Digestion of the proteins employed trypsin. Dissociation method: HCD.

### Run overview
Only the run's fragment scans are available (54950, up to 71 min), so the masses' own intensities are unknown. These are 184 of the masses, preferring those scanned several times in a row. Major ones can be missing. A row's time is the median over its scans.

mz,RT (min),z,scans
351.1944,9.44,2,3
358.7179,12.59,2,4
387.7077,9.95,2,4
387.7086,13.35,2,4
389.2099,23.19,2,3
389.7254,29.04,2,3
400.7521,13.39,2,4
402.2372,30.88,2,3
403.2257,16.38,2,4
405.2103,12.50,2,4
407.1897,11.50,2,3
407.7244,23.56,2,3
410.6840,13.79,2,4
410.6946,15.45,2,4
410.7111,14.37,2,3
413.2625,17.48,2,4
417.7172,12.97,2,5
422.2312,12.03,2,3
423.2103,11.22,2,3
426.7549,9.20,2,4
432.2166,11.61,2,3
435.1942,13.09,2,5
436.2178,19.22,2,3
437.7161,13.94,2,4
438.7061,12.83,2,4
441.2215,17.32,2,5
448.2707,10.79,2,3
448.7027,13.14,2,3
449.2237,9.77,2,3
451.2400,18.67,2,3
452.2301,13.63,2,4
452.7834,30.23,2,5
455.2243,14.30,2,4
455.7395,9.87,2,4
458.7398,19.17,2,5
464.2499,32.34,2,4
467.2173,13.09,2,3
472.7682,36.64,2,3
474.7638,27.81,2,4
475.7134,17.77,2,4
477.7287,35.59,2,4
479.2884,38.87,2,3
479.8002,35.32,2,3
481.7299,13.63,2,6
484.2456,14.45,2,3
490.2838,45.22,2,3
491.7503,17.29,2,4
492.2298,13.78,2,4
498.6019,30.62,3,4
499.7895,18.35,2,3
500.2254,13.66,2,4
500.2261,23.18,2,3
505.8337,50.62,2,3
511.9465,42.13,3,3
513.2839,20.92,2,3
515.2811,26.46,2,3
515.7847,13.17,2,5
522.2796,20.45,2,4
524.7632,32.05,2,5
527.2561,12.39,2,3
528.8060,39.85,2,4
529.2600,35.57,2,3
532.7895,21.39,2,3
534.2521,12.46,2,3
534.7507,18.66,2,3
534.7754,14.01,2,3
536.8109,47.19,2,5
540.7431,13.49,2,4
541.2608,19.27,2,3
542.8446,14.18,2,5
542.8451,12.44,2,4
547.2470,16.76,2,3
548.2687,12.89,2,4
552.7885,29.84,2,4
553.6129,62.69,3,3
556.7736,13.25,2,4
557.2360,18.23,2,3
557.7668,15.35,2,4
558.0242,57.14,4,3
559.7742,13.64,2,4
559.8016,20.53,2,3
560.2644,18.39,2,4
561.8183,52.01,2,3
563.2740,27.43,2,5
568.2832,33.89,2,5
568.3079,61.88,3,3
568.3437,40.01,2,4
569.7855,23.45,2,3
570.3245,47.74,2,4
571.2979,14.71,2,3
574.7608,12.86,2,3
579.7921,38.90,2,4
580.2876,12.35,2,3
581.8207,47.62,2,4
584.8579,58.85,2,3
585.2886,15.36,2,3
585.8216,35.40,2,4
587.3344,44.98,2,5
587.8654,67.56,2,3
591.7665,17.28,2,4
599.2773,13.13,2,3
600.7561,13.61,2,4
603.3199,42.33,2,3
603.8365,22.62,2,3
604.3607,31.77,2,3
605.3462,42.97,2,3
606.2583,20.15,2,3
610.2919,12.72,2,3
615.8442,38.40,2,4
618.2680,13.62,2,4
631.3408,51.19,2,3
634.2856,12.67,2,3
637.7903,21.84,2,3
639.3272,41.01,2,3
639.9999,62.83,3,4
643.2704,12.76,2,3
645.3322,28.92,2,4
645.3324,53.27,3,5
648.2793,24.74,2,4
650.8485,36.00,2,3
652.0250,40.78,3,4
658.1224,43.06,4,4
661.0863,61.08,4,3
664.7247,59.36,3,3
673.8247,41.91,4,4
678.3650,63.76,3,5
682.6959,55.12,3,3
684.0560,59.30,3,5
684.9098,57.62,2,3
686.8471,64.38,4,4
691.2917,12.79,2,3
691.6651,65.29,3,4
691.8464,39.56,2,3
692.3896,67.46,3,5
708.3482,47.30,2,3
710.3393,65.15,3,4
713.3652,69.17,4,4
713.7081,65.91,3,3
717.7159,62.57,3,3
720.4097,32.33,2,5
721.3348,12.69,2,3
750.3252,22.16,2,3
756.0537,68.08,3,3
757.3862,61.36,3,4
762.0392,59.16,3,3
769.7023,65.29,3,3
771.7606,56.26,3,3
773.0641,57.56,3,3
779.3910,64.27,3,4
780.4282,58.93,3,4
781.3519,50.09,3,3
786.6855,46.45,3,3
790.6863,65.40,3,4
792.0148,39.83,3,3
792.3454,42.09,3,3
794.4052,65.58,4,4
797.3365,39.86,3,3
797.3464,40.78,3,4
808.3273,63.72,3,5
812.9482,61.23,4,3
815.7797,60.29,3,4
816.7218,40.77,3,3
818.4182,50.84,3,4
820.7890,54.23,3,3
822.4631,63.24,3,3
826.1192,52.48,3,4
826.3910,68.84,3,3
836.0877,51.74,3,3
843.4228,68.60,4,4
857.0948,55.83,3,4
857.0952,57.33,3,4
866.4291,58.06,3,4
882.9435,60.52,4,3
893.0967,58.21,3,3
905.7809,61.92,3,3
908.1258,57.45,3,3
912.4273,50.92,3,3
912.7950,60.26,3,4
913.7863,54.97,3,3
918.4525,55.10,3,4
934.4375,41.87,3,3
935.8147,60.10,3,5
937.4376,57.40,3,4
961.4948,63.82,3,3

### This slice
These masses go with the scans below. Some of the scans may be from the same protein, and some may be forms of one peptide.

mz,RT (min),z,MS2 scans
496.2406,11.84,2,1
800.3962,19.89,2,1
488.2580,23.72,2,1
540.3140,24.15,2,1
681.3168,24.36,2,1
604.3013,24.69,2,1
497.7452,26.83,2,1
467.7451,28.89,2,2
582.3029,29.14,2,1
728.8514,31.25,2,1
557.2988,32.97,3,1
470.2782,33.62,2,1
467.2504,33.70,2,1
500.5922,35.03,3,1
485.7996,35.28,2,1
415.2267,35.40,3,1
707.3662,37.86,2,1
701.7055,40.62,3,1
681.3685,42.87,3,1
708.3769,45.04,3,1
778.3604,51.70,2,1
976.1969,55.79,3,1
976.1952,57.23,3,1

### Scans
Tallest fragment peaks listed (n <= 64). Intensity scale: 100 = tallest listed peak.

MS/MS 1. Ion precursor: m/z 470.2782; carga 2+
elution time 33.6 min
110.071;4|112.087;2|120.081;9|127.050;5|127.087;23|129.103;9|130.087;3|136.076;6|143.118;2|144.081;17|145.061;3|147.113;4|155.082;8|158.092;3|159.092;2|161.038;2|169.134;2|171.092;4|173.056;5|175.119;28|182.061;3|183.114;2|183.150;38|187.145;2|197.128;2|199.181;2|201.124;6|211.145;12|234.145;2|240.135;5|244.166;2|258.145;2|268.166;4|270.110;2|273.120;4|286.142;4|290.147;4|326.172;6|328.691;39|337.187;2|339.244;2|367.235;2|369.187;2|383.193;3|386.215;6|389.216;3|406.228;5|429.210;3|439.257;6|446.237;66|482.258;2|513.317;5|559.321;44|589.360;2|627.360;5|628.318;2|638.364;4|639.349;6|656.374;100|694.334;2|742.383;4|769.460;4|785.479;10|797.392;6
Peptide: GPPVELLSK
Confidence: fairly confident
Fragment matches:
mz,ion
147.11,y1
234.15,y2
589.36,y5
785.48,y7
155.08,b2
129.10,y1-H2O
130.09,y1-NH3
127.09,a2
Probable co-eluting peptide: GDLPIGVDR, charge 2, m/z 471.26; its peaks: b2 173.06, y1 175.12, b3 286.14, y2 290.15, b4 383.19, y3 389.22, y4 446.24, y5 559.32, y6 656.37, y7 769.46

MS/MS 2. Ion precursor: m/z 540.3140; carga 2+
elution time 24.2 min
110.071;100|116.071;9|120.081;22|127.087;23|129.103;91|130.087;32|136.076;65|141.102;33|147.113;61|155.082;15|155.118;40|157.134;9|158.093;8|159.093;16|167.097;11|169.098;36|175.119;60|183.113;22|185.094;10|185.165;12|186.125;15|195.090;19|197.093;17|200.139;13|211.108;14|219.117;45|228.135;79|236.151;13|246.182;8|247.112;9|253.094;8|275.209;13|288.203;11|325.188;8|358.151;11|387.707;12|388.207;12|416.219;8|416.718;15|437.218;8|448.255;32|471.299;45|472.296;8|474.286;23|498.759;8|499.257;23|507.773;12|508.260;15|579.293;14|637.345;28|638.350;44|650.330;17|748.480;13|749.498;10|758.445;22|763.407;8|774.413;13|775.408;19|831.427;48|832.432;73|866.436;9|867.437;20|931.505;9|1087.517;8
Peptide: LAHDVLNAVK
Confidence: confident
Fragment matches:
mz,ion
147.11,y1
246.18,y2
758.45,y7
448.26,y8++
437.22,b4
325.19,b6++
763.41,b7
129.10,y1-H2O
130.09,y1-NH3
157.13,a2
110.07,Imm-H

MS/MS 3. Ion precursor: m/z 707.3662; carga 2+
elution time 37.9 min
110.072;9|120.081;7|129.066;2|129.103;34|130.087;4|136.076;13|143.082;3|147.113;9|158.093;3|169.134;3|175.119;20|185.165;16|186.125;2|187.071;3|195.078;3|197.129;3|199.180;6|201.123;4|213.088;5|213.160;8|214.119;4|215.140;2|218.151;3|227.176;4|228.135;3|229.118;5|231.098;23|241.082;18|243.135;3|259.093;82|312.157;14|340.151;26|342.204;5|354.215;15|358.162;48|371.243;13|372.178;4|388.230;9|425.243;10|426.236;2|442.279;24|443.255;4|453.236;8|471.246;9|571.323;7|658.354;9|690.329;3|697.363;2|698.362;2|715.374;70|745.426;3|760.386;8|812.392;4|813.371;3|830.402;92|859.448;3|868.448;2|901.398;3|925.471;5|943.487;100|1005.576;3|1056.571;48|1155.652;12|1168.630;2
Peptide: EEVILDGSEAPVR
Confidence: confident
Fragment matches:
mz,ion
175.12,y1
371.24,y3
442.28,y4
571.32,y5
658.35,y6
715.37,y7
830.40,y8
943.49,y9
1056.57,y10
259.09,b2
358.16,b3
471.25,b4
158.09,y1-NH3
354.22,y3-NH3
697.36,y7-H2O
812.39,y8-H2O
813.37,y8-NH3
925.47,y9-H2O
241.08,b2-H2O
340.15,b3-H2O
453.24,b4-H2O
231.10,a2
443.26,a4
698.36,precursor-H2O++
169.13,int(PV-CO)
185.17,int(VI-CO)
197.13,int(PV)
199.18,int(IL-CO)
201.12,int(EV-CO)
213.16,int(VI)
227.18,int(IL)
229.12,int(EV)
342.20,int(EVI)

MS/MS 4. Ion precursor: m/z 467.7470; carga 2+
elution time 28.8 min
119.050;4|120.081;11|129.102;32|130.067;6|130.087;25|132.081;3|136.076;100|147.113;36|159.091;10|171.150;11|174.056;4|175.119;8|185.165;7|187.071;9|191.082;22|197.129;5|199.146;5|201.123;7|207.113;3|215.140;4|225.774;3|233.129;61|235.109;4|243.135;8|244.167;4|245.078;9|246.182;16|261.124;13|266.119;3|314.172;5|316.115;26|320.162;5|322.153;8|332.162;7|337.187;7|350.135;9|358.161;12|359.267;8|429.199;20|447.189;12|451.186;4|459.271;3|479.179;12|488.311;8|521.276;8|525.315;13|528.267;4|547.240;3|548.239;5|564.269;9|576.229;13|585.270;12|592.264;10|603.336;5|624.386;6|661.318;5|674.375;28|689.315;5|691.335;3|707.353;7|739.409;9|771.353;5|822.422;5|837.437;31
Peptide: PYADELVK
Confidence: confident
Fragment matches:
mz,ion
147.11,y1
246.18,y2
359.27,y3
488.31,y4
603.34,y5
674.38,y6
837.44,y7
261.12,b2
332.16,b3
447.19,b4
576.23,b5
689.32,b6
129.10,y1-H2O
130.09,y1-NH3
233.13,a2
548.24,a5
661.32,a6
187.07,int(AD)
207.11,int(YA-CO)
215.14,int(EL-CO)
235.11,int(YA)
243.14,int(EL)
245.08,int(DE)
316.12,int(ADE)
350.14,int(YAD)
358.16,int(DEL)
429.20,int(ADEL)
479.18,int(YADE)
136.08,Imm-Y

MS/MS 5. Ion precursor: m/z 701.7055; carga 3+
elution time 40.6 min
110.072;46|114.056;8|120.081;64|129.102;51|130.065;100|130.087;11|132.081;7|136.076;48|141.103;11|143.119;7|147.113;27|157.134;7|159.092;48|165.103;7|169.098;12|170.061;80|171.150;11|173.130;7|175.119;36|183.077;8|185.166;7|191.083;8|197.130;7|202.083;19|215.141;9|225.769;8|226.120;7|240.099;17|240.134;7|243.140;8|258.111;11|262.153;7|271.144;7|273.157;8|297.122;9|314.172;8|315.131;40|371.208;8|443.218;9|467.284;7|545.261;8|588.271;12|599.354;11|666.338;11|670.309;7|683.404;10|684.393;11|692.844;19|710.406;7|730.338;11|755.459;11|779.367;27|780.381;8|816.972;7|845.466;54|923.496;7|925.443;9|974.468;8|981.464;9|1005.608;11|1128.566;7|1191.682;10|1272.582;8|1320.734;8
Peptide: (ac)-ASGGVGGGVVEWHLRPQVQK
Confidence: confident
Fragment matches:
mz,ion
147.11,y1
599.35,y5
755.46,y6
1005.61,y8
1191.68,y9
1320.73,y10
710.41,y11++
816.97,y14++
845.47,y15++
923.50,y17++
114.06,b1
258.11,b3
315.13,b4
129.10,y1-H2O
130.09,y1-NH3
243.14,y4-NH3++
183.08,b2-H2O
240.10,b3-H2O
297.12,b4-H2O
666.34,b9-H2O
202.08,int(SGG)
271.14,int(GGVG)
110.07,Imm-H
159.09,Imm-W

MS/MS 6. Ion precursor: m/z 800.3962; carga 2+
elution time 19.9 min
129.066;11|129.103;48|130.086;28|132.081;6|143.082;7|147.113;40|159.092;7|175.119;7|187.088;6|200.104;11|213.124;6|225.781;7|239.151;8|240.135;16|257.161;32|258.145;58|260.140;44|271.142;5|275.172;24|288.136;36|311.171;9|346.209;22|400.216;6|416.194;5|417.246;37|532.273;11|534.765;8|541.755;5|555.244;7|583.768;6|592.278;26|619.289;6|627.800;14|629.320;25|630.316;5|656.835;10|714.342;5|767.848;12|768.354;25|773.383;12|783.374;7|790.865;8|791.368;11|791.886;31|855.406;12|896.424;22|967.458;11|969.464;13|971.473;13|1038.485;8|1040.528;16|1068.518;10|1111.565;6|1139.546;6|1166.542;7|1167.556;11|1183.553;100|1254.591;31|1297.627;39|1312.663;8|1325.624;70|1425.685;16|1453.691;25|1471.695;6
Peptide: TWQGRPENVDAAQK
Confidence: confident
Fragment matches:
mz,ion
147.11,y1
275.17,y2
346.21,y3
417.25,y4
532.27,y5
971.47,y9
1312.66,y12
656.84,y12++
288.14,b2
416.19,b3
629.32,b5
855.41,b7
969.46,b8
1068.52,b9
534.77,b9++
1183.55,b10
592.28,b10++
1254.59,b11
627.80,b11++
1325.62,b12
1453.69,b13
129.10,y1-H2O
130.09,y1-NH3
257.16,y2-H2O
258.15,y2-NH3
400.22,y4-NH3
583.77,b10-NH3++
619.29,b11-NH3++
260.14,a2
1040.53,a9
1297.63,a12
1425.69,a13
791.89,precursor-NH3++
143.08,int(AA)
200.10,int(AQ)
271.14,int(AAQ)
555.24,int(PENVD)
159.09,Imm-W

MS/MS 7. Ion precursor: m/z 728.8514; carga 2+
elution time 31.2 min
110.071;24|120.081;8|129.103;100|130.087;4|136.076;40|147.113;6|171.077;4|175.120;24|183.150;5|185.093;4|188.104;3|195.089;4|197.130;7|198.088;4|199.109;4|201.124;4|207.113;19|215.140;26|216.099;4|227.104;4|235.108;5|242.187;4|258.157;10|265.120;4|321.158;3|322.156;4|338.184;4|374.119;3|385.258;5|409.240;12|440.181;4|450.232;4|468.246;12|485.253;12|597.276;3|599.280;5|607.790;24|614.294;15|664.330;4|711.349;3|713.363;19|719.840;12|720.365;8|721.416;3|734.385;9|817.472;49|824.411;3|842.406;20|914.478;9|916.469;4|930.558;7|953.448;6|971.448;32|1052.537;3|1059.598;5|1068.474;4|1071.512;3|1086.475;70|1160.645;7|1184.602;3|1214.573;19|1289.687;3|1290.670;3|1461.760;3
Peptide: ELKDEEVEFYR
Confidence: confident
Fragment matches:
mz,ion
175.12,y1
338.18,y2
485.25,y3
614.29,y4
713.36,y5
842.41,y6
971.45,y7
1086.48,y8
1214.57,y9
607.79,y9++
664.33,y10++
321.16,y2-NH3
1068.47,y8-H2O
599.28,y9-NH3++
468.25,b4-H2O
215.14,a2
242.19,int(LK)
374.12,int(DEE)
440.18,int(EFY)
120.08,Imm-F
136.08,Imm-Y

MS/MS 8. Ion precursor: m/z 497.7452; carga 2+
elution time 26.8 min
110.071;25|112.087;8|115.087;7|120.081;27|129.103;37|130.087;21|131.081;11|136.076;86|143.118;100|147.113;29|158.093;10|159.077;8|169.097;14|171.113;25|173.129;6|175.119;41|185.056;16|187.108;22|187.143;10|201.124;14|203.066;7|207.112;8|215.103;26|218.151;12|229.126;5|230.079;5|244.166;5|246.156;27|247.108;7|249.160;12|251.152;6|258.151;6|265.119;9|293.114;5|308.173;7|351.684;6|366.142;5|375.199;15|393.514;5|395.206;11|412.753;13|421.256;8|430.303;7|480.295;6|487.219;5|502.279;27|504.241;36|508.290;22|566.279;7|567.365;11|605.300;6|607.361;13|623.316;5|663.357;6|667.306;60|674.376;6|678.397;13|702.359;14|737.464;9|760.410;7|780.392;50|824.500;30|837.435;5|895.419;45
Peptide: VDLYEEAR
Confidence: confident
Fragment matches:
mz,ion
175.12,y1
246.16,y2
375.20,y3
504.24,y4
667.31,y5
780.39,y6
895.42,y7
215.10,b2
158.09,y1-NH3
487.22,y4-NH3
187.11,a2
112.09,Imm-R-NH3
136.08,Imm-Y

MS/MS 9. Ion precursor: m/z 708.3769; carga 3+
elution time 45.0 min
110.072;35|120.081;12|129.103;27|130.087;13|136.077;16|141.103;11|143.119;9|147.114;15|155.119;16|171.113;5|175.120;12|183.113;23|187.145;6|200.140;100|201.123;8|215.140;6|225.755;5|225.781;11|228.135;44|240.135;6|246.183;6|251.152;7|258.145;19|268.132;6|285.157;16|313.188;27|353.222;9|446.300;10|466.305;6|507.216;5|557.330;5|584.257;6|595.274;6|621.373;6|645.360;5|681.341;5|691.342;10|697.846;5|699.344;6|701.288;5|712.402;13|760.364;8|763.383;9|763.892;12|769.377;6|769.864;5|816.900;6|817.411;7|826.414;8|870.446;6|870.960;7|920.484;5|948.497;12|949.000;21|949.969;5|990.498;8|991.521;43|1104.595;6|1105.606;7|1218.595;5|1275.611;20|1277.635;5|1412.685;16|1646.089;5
Peptide: NLGVTILHGDLYDHESLVK
Confidence: confident
Fragment matches:
mz,ion
147.11,y1
246.18,y2
446.30,y4
712.40,y6
990.50,y8
1218.60,y10
1275.61,y11
1412.69,y12
763.38,y13++
870.45,y15++
948.50,y17++
228.14,b2
285.16,b3
129.10,y1-H2O
130.09,y1-NH3
215.14,y4-NH3++
557.33,y5-H2O
268.13,b3-NH3
697.85,b13-NH3++
200.14,a2
143.12,int(LG-CO)
171.11,int(LG)
183.11,int(VT-H2O)
201.12,int(VT)
240.14,int(GVT-H2O)
251.15,int(LH)
258.15,int(GVT)
110.07,Imm-H
136.08,Imm-Y
949.00,y17++ isotope

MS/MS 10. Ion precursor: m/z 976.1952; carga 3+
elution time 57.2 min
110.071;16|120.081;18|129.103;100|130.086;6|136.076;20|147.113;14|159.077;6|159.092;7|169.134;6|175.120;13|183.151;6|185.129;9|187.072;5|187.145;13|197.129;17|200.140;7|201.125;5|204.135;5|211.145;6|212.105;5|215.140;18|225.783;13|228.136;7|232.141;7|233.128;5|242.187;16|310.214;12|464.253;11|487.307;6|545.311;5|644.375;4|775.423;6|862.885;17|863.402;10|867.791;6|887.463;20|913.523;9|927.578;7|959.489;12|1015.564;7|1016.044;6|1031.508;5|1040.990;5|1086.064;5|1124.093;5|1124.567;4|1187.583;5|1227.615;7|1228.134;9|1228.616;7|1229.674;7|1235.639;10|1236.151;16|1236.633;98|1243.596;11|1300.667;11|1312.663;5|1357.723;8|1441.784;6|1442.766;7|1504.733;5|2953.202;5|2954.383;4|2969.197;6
Peptide: ITIKPQTDRWVFPDTNSGIIVLAEGR
Confidence: fairly confident
Fragment matches:
mz,ion
175.12,y1
232.14,y2
545.31,y5
644.38,y6
927.58,y9
1229.67,y12
1441.78,y14
1015.56,y18++
1236.15,y22++
215.14,b2
1227.62,y22-NH3++
197.13,b2-H2O
310.21,b3-H2O
187.15,a2
120.08,Imm-F
159.09,Imm-W

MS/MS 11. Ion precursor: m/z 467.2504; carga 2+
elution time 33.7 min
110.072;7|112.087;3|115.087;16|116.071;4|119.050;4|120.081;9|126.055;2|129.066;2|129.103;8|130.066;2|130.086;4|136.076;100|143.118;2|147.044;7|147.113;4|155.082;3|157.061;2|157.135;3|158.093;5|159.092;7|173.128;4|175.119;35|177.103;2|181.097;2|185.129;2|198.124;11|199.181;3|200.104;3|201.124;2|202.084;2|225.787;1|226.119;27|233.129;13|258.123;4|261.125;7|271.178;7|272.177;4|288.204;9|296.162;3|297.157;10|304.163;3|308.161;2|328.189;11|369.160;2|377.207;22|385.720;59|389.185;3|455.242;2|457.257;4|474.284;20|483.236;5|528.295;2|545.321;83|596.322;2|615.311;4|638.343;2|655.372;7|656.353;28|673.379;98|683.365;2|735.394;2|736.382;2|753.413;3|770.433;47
Peptide: YPQAWIR
Confidence: confident
Fragment matches:
mz,ion
175.12,y1
288.20,y2
474.28,y3
545.32,y4
673.38,y5
770.43,y6
385.72,y6++
261.13,b2
389.19,b3
158.09,y1-NH3
271.18,y2-NH3
457.26,y3-NH3
528.30,y4-NH3
656.35,y5-NH3
753.41,y6-NH3
377.21,y6-NH3++
233.13,a2
198.12,int(PQ-CO)
200.10,int(QA)
226.12,int(PQ)
258.12,int(AW)
297.16,int(PQA)
483.24,int(PQAW)
596.32,int(PQAWI)
112.09,Imm-R-NH3
136.08,Imm-Y
159.09,Imm-W

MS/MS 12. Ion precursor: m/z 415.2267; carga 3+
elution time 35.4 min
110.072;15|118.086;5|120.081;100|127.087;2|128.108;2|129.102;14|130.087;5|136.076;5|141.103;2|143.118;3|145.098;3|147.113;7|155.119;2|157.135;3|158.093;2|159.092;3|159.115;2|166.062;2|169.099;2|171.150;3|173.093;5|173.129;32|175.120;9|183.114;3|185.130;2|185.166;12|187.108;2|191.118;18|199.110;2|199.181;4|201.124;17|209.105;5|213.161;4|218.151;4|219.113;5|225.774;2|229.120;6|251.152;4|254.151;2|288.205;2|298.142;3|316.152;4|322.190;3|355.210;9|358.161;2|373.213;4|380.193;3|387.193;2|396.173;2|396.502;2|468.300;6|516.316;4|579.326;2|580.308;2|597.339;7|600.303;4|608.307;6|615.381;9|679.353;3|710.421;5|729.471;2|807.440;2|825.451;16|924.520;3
Peptide: FATVDLELHAK
Confidence: confident
Fragment matches:
mz,ion
147.11,y1
218.15,y2
355.21,y3
468.30,y4
597.34,y5
710.42,y6
825.45,y7
924.52,y8
219.11,b2
129.10,y1-H2O
130.09,y1-NH3
201.12,y2-NH3
579.33,y5-H2O
580.31,y5-NH3
807.44,y7-H2O
191.12,a2
145.10,int(AT-CO)
173.09,int(AT)
209.11,int(HA)
229.12,int(DL)
251.15,int(LH)
298.14,int(TVD-H2O)
316.15,int(TVD)
322.19,int(LHA)
358.16,int(DLE)
380.19,int(ELH)
110.07,Imm-H
120.08,Imm-F

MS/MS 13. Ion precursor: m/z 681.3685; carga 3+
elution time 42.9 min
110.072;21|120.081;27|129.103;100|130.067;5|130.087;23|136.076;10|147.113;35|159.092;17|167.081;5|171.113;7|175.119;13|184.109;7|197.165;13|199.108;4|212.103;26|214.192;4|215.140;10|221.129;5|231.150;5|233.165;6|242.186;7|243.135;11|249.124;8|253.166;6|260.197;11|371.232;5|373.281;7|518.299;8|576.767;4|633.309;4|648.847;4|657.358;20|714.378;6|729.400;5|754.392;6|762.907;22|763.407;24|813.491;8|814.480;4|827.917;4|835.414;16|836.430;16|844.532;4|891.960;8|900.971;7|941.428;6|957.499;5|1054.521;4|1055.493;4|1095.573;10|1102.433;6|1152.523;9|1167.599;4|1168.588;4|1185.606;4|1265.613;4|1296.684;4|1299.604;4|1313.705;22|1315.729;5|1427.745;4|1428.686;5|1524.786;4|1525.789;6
Peptide: KIEFPNPNEESRLDILK
Confidence: confident
Fragment matches:
mz,ion
147.11,y1
260.20,y2
373.28,y3
844.53,y7
1313.71,y11
657.36,y11++
1427.75,y12
714.38,y12++
1524.79,y13
762.91,y13++
836.43,y14++
900.97,y15++
957.50,y16++
242.19,b2
371.23,b3
518.30,b4
729.40,b6
835.41,b14++
891.96,b15++
129.10,y1-H2O
130.09,y1-NH3
1296.68,y11-NH3
648.85,y11-NH3++
754.39,y13-NH3++
827.92,y14-NH3++
214.19,a2
184.11,int(PN-CO)
212.10,int(PN)
215.14,int(IE-CO)
243.14,int(IE)
120.08,Imm-F
763.41,y13++ isotope
1525.79,y13 isotope

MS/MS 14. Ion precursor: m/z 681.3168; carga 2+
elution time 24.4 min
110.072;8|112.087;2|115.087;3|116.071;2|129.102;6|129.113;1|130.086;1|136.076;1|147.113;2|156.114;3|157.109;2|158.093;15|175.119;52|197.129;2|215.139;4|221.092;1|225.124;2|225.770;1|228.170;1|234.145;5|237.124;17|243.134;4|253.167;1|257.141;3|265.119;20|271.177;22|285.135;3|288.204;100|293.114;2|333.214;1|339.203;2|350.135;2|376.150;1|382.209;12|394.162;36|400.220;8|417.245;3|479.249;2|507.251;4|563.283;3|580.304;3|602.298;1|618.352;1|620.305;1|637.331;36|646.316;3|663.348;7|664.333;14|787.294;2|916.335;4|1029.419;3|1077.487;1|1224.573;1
Peptide: HFEEEDELVSK
Confidence: fairly confident
Fragment matches:
mz,ion
147.11,y1
234.15,y2
333.21,y3
1224.57,y10
285.14,b2
787.29,b6
916.34,b7
1029.42,b8
129.10,y1-H2O
130.09,y1-NH3
257.14,a2
110.07,Imm-H

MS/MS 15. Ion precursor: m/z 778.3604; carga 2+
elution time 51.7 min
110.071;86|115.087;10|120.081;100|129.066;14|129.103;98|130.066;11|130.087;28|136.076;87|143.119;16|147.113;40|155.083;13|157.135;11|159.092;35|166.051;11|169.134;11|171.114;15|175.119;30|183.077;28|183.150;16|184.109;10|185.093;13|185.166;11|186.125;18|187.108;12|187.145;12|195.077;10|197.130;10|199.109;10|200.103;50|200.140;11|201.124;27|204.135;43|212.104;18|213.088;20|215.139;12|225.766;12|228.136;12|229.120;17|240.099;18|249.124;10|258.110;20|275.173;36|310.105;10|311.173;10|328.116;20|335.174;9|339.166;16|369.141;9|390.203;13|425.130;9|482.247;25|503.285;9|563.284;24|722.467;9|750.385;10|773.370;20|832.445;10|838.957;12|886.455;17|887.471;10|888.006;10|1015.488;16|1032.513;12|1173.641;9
Peptide: NPDDVELYQFMGK
Confidence: confident
Fragment matches:
mz,ion
147.11,y1
204.14,y2
335.17,y3
482.25,y4
773.37,y6
886.46,y7
1015.49,y8
212.10,b2
129.10,y1-H2O
130.09,y1-NH3
186.13,y2-H2O
187.11,y2-NH3
195.08,b2-NH3
310.11,b3-NH3
425.13,b4-NH3
184.11,a2
328.12,int(PDD)
120.08,Imm-F
136.08,Imm-Y

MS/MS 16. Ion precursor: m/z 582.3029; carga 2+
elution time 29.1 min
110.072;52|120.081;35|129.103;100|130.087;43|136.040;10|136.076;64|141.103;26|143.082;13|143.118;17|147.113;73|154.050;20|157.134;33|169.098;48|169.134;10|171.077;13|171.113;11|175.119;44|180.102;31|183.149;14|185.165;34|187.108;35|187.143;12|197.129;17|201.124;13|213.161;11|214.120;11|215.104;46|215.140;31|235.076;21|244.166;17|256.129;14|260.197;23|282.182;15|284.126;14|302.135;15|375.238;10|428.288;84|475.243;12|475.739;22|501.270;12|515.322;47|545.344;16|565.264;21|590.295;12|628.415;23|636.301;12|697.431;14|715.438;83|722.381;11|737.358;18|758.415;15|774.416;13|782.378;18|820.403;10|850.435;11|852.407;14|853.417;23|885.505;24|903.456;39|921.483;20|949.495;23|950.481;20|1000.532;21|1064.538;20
Peptide: VDSM(ox)SLSPALK
Confidence: confident
Fragment matches:
mz,ion
147.11,y1
260.20,y2
428.29,y4
515.32,y5
715.44,y7
949.50,y9
1064.54,y10
215.10,b2
302.14,b3
129.10,y1-H2O
130.09,y1-NH3
697.43,y7-H2O
885.51,y9-CH4SO
1000.53,y10-CH4SO
284.13,b3-H2O
187.11,a2
256.13,int(SPA)
282.18,int(PAL)

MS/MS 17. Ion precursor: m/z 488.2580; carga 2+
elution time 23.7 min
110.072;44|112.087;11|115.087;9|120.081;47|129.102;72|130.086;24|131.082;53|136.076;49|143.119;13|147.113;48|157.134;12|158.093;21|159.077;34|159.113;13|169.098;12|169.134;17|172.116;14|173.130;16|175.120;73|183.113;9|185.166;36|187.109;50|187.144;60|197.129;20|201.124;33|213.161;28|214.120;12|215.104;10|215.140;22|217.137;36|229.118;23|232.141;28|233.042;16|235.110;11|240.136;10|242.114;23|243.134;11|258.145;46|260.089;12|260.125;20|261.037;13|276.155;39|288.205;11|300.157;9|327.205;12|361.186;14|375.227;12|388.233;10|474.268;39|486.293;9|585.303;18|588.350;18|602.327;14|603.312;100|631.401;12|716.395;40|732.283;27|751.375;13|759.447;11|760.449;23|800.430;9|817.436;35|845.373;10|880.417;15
Peptide: SATIEIEGR
Confidence: confident
Fragment matches:
mz,ion
175.12,y1
232.14,y2
361.19,y3
474.27,y4
603.31,y5
716.40,y6
159.08,b2
260.13,b3
158.09,y1-NH3
585.30,y5-H2O
242.11,b3-H2O
131.08,a2
300.16,int(IEG)
112.09,Imm-R-NH3

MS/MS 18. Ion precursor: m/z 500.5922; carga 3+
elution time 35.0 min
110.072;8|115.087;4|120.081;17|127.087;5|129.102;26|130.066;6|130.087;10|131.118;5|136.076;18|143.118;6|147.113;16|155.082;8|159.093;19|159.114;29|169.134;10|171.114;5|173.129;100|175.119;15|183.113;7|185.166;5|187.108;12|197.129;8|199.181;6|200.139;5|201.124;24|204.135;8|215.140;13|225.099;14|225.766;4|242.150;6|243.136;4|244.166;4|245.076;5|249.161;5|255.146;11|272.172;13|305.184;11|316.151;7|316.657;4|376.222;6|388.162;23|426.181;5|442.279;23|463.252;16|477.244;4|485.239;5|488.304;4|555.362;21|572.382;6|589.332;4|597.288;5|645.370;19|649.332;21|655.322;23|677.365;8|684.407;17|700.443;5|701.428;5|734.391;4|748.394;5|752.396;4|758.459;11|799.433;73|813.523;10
Peptide: SHYPLGPVWSATGK
Confidence: confident
Fragment matches:
mz,ion
147.11,y1
204.14,y2
305.18,y3
376.22,y4
463.25,y5
649.33,y6
748.39,y7
225.10,b2
388.16,b3
655.32,b6
129.10,y1-H2O
130.09,y1-NH3
187.11,y2-NH3
316.66,y6-NH3++
110.07,Imm-H
136.08,Imm-Y
159.09,Imm-W

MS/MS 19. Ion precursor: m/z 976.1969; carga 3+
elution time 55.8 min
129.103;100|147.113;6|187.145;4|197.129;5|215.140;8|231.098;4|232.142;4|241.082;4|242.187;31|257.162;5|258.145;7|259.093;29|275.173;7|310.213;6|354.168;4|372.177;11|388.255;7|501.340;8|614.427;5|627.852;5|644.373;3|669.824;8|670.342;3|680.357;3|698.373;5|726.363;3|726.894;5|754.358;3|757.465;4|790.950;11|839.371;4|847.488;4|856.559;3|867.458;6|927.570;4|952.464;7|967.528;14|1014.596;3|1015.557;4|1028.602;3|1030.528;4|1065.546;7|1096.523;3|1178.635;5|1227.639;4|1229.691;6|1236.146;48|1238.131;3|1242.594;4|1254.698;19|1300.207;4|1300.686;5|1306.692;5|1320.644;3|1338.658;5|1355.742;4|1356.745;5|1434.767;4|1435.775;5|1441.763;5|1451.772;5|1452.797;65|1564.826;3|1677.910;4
The same precursor as scan 10. The peaks in common include scan 10's b2, y2, y6, y9, y12, y14, y18++ and y22++.
Peptide: ITIKPQTDRWVFPDTNSGIIVLAEGR
Confidence: fairly confident
Fragment matches:
mz,ion
232.14,y2
644.37,y6
757.47,y7
927.57,y9
1014.60,y10
1229.69,y12
1441.76,y14
1015.56,y18++
1236.15,y22++
1300.21,y23++
1356.75,y24++
215.14,b2
1178.64,y21-H2O++
1227.64,y22-NH3++
197.13,b2-H2O
310.21,b3-H2O
187.15,a2
258.15,int(SGI)

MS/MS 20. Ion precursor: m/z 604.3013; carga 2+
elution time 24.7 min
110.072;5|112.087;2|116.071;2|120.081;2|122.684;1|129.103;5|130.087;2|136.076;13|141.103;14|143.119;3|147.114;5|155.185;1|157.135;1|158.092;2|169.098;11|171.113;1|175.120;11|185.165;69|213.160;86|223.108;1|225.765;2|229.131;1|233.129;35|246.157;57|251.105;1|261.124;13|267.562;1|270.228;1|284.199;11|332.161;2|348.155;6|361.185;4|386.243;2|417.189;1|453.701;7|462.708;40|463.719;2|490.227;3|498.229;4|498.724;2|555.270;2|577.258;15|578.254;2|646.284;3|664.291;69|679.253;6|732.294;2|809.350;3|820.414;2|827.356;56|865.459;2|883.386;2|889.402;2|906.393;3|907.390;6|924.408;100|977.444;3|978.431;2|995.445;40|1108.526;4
Peptide: VLAPYSSEDAR
Confidence: fairly confident
Other contenders: IVAPYSSEDAR, doubtful
The evidence is split between these peptides.
Protein: Pyruvate dehydrogenase E1 component subunit beta (LOC123104335, A0A3B6KJM3)
Fragment matches (best match):
mz,ion
175.12,y1
246.16,y2
361.19,y3
490.23,y4
577.26,y5
664.29,y6
827.36,y7
924.41,y8
462.71,y8++
995.45,y9
498.23,y9++
1108.53,y10
213.16,b2
284.20,b3
158.09,y1-NH3
229.13,y2-NH3
646.28,y6-H2O
809.35,y7-H2O
906.39,y8-H2O
907.39,y8-NH3
453.70,y8-H2O++
977.44,y9-H2O
185.17,a2
141.10,int(AP-CO)
169.10,int(AP)
223.11,int(YS-CO)
233.13,int(PY-CO)
251.11,int(YS)
261.12,int(PY)
332.16,int(APY)
348.16,int(PYS)
112.09,Imm-R-NH3
136.08,Imm-Y

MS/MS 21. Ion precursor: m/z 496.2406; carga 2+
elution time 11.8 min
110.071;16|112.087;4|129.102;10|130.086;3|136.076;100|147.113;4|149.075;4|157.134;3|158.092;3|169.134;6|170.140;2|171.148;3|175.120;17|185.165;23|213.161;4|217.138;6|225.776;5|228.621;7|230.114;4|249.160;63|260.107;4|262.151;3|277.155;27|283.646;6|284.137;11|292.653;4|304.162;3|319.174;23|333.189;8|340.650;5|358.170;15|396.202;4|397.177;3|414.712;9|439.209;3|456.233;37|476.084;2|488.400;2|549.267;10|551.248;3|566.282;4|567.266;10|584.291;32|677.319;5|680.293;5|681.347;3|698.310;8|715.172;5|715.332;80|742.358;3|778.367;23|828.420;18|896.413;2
Peptide: YLMQHGSR
Confidence: confident
Fragment matches:
mz,ion
175.12,y1
262.15,y2
319.17,y3
456.23,y4
228.62,y4++
584.29,y5
292.65,y5++
715.33,y6
358.17,y6++
828.42,y7
414.71,y7++
277.16,b2
158.09,y1-NH3
439.21,y4-NH3
566.28,y5-H2O
567.27,y5-NH3
283.65,y5-H2O++
284.14,y5-NH3++
698.31,y6-NH3
249.16,a2
260.11,int(MQ)
110.07,Imm-H
112.09,Imm-R-NH3
136.08,Imm-Y

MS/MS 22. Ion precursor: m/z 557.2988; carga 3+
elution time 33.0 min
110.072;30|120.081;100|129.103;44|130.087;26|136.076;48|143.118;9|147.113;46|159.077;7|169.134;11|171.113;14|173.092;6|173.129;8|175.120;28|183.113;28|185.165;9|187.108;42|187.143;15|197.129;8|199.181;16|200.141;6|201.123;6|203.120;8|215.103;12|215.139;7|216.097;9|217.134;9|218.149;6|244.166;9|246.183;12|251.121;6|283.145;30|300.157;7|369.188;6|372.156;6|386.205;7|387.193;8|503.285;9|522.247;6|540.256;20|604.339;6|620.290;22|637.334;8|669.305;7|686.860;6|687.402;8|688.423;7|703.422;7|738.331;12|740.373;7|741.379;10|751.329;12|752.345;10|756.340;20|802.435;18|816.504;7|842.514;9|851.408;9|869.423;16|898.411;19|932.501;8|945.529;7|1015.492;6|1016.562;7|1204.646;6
Peptide: TPVVMGNEPDKEILK
Confidence: fairly confident
Fragment matches:
mz,ion
147.11,y1
187.14,y3++
842.51,y7
637.33,y11++
686.86,y12++
129.10,y1-H2O
130.09,y1-NH3
171.11,a2

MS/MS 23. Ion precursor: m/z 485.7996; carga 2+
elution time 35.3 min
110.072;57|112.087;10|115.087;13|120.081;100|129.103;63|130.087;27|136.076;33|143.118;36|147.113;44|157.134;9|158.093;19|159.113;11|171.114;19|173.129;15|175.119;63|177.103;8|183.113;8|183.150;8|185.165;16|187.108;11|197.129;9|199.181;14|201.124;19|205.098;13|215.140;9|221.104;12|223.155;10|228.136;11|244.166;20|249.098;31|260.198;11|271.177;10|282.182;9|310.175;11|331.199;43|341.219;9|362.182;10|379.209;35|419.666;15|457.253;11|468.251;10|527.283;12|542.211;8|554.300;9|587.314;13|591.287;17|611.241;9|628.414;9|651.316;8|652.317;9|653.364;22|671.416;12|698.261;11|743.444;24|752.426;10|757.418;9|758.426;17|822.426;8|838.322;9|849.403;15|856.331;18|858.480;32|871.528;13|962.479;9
Peptide: VSLVQIPSK
Confidence: fairly confident
Fragment matches:
mz,ion
147.11,y1
331.20,y3
671.42,y6
871.53,y8
187.11,b2
129.10,y1-H2O
130.09,y1-NH3
282.18,b3-H2O
159.11,a2

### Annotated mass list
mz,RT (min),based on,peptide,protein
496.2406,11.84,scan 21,YLMQHGSR,-
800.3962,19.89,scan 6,TWQGRPENVDAAQK,-
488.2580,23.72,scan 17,SATIEIEGR,-
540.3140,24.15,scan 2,LAHDVLNAVK,-
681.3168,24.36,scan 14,HFEEEDELVSK,-
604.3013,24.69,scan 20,VLAPYSSEDAR,Pyruvate dehydrogenase E1 component subunit beta (A0A3B6KJM3)
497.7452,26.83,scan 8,VDLYEEAR,-
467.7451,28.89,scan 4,PYADELVK,-
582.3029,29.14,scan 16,VDSM(ox)SLSPALK,-
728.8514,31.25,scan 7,ELKDEEVEFYR,-
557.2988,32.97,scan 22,TPVVMGNEPDKEILK,-
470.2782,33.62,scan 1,GPPVELLSK,-
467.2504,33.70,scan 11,YPQAWIR,-
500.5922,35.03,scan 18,SHYPLGPVWSATGK,-
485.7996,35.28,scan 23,VSLVQIPSK,-
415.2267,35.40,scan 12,FATVDLELHAK,-
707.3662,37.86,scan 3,EEVILDGSEAPVR,-
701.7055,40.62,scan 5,(ac)-ASGGVGGGVVEWHLRPQVQK,-
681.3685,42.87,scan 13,KIEFPNPNEESRLDILK,-
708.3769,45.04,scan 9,NLGVTILHGDLYDHESLVK,-
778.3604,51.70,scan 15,NPDDVELYQFMGK,-
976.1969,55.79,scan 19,ITIKPQTDRWVFPDTNSGIIVLAEGR,-
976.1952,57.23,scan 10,ITIKPQTDRWVFPDTNSGIIVLAEGR,-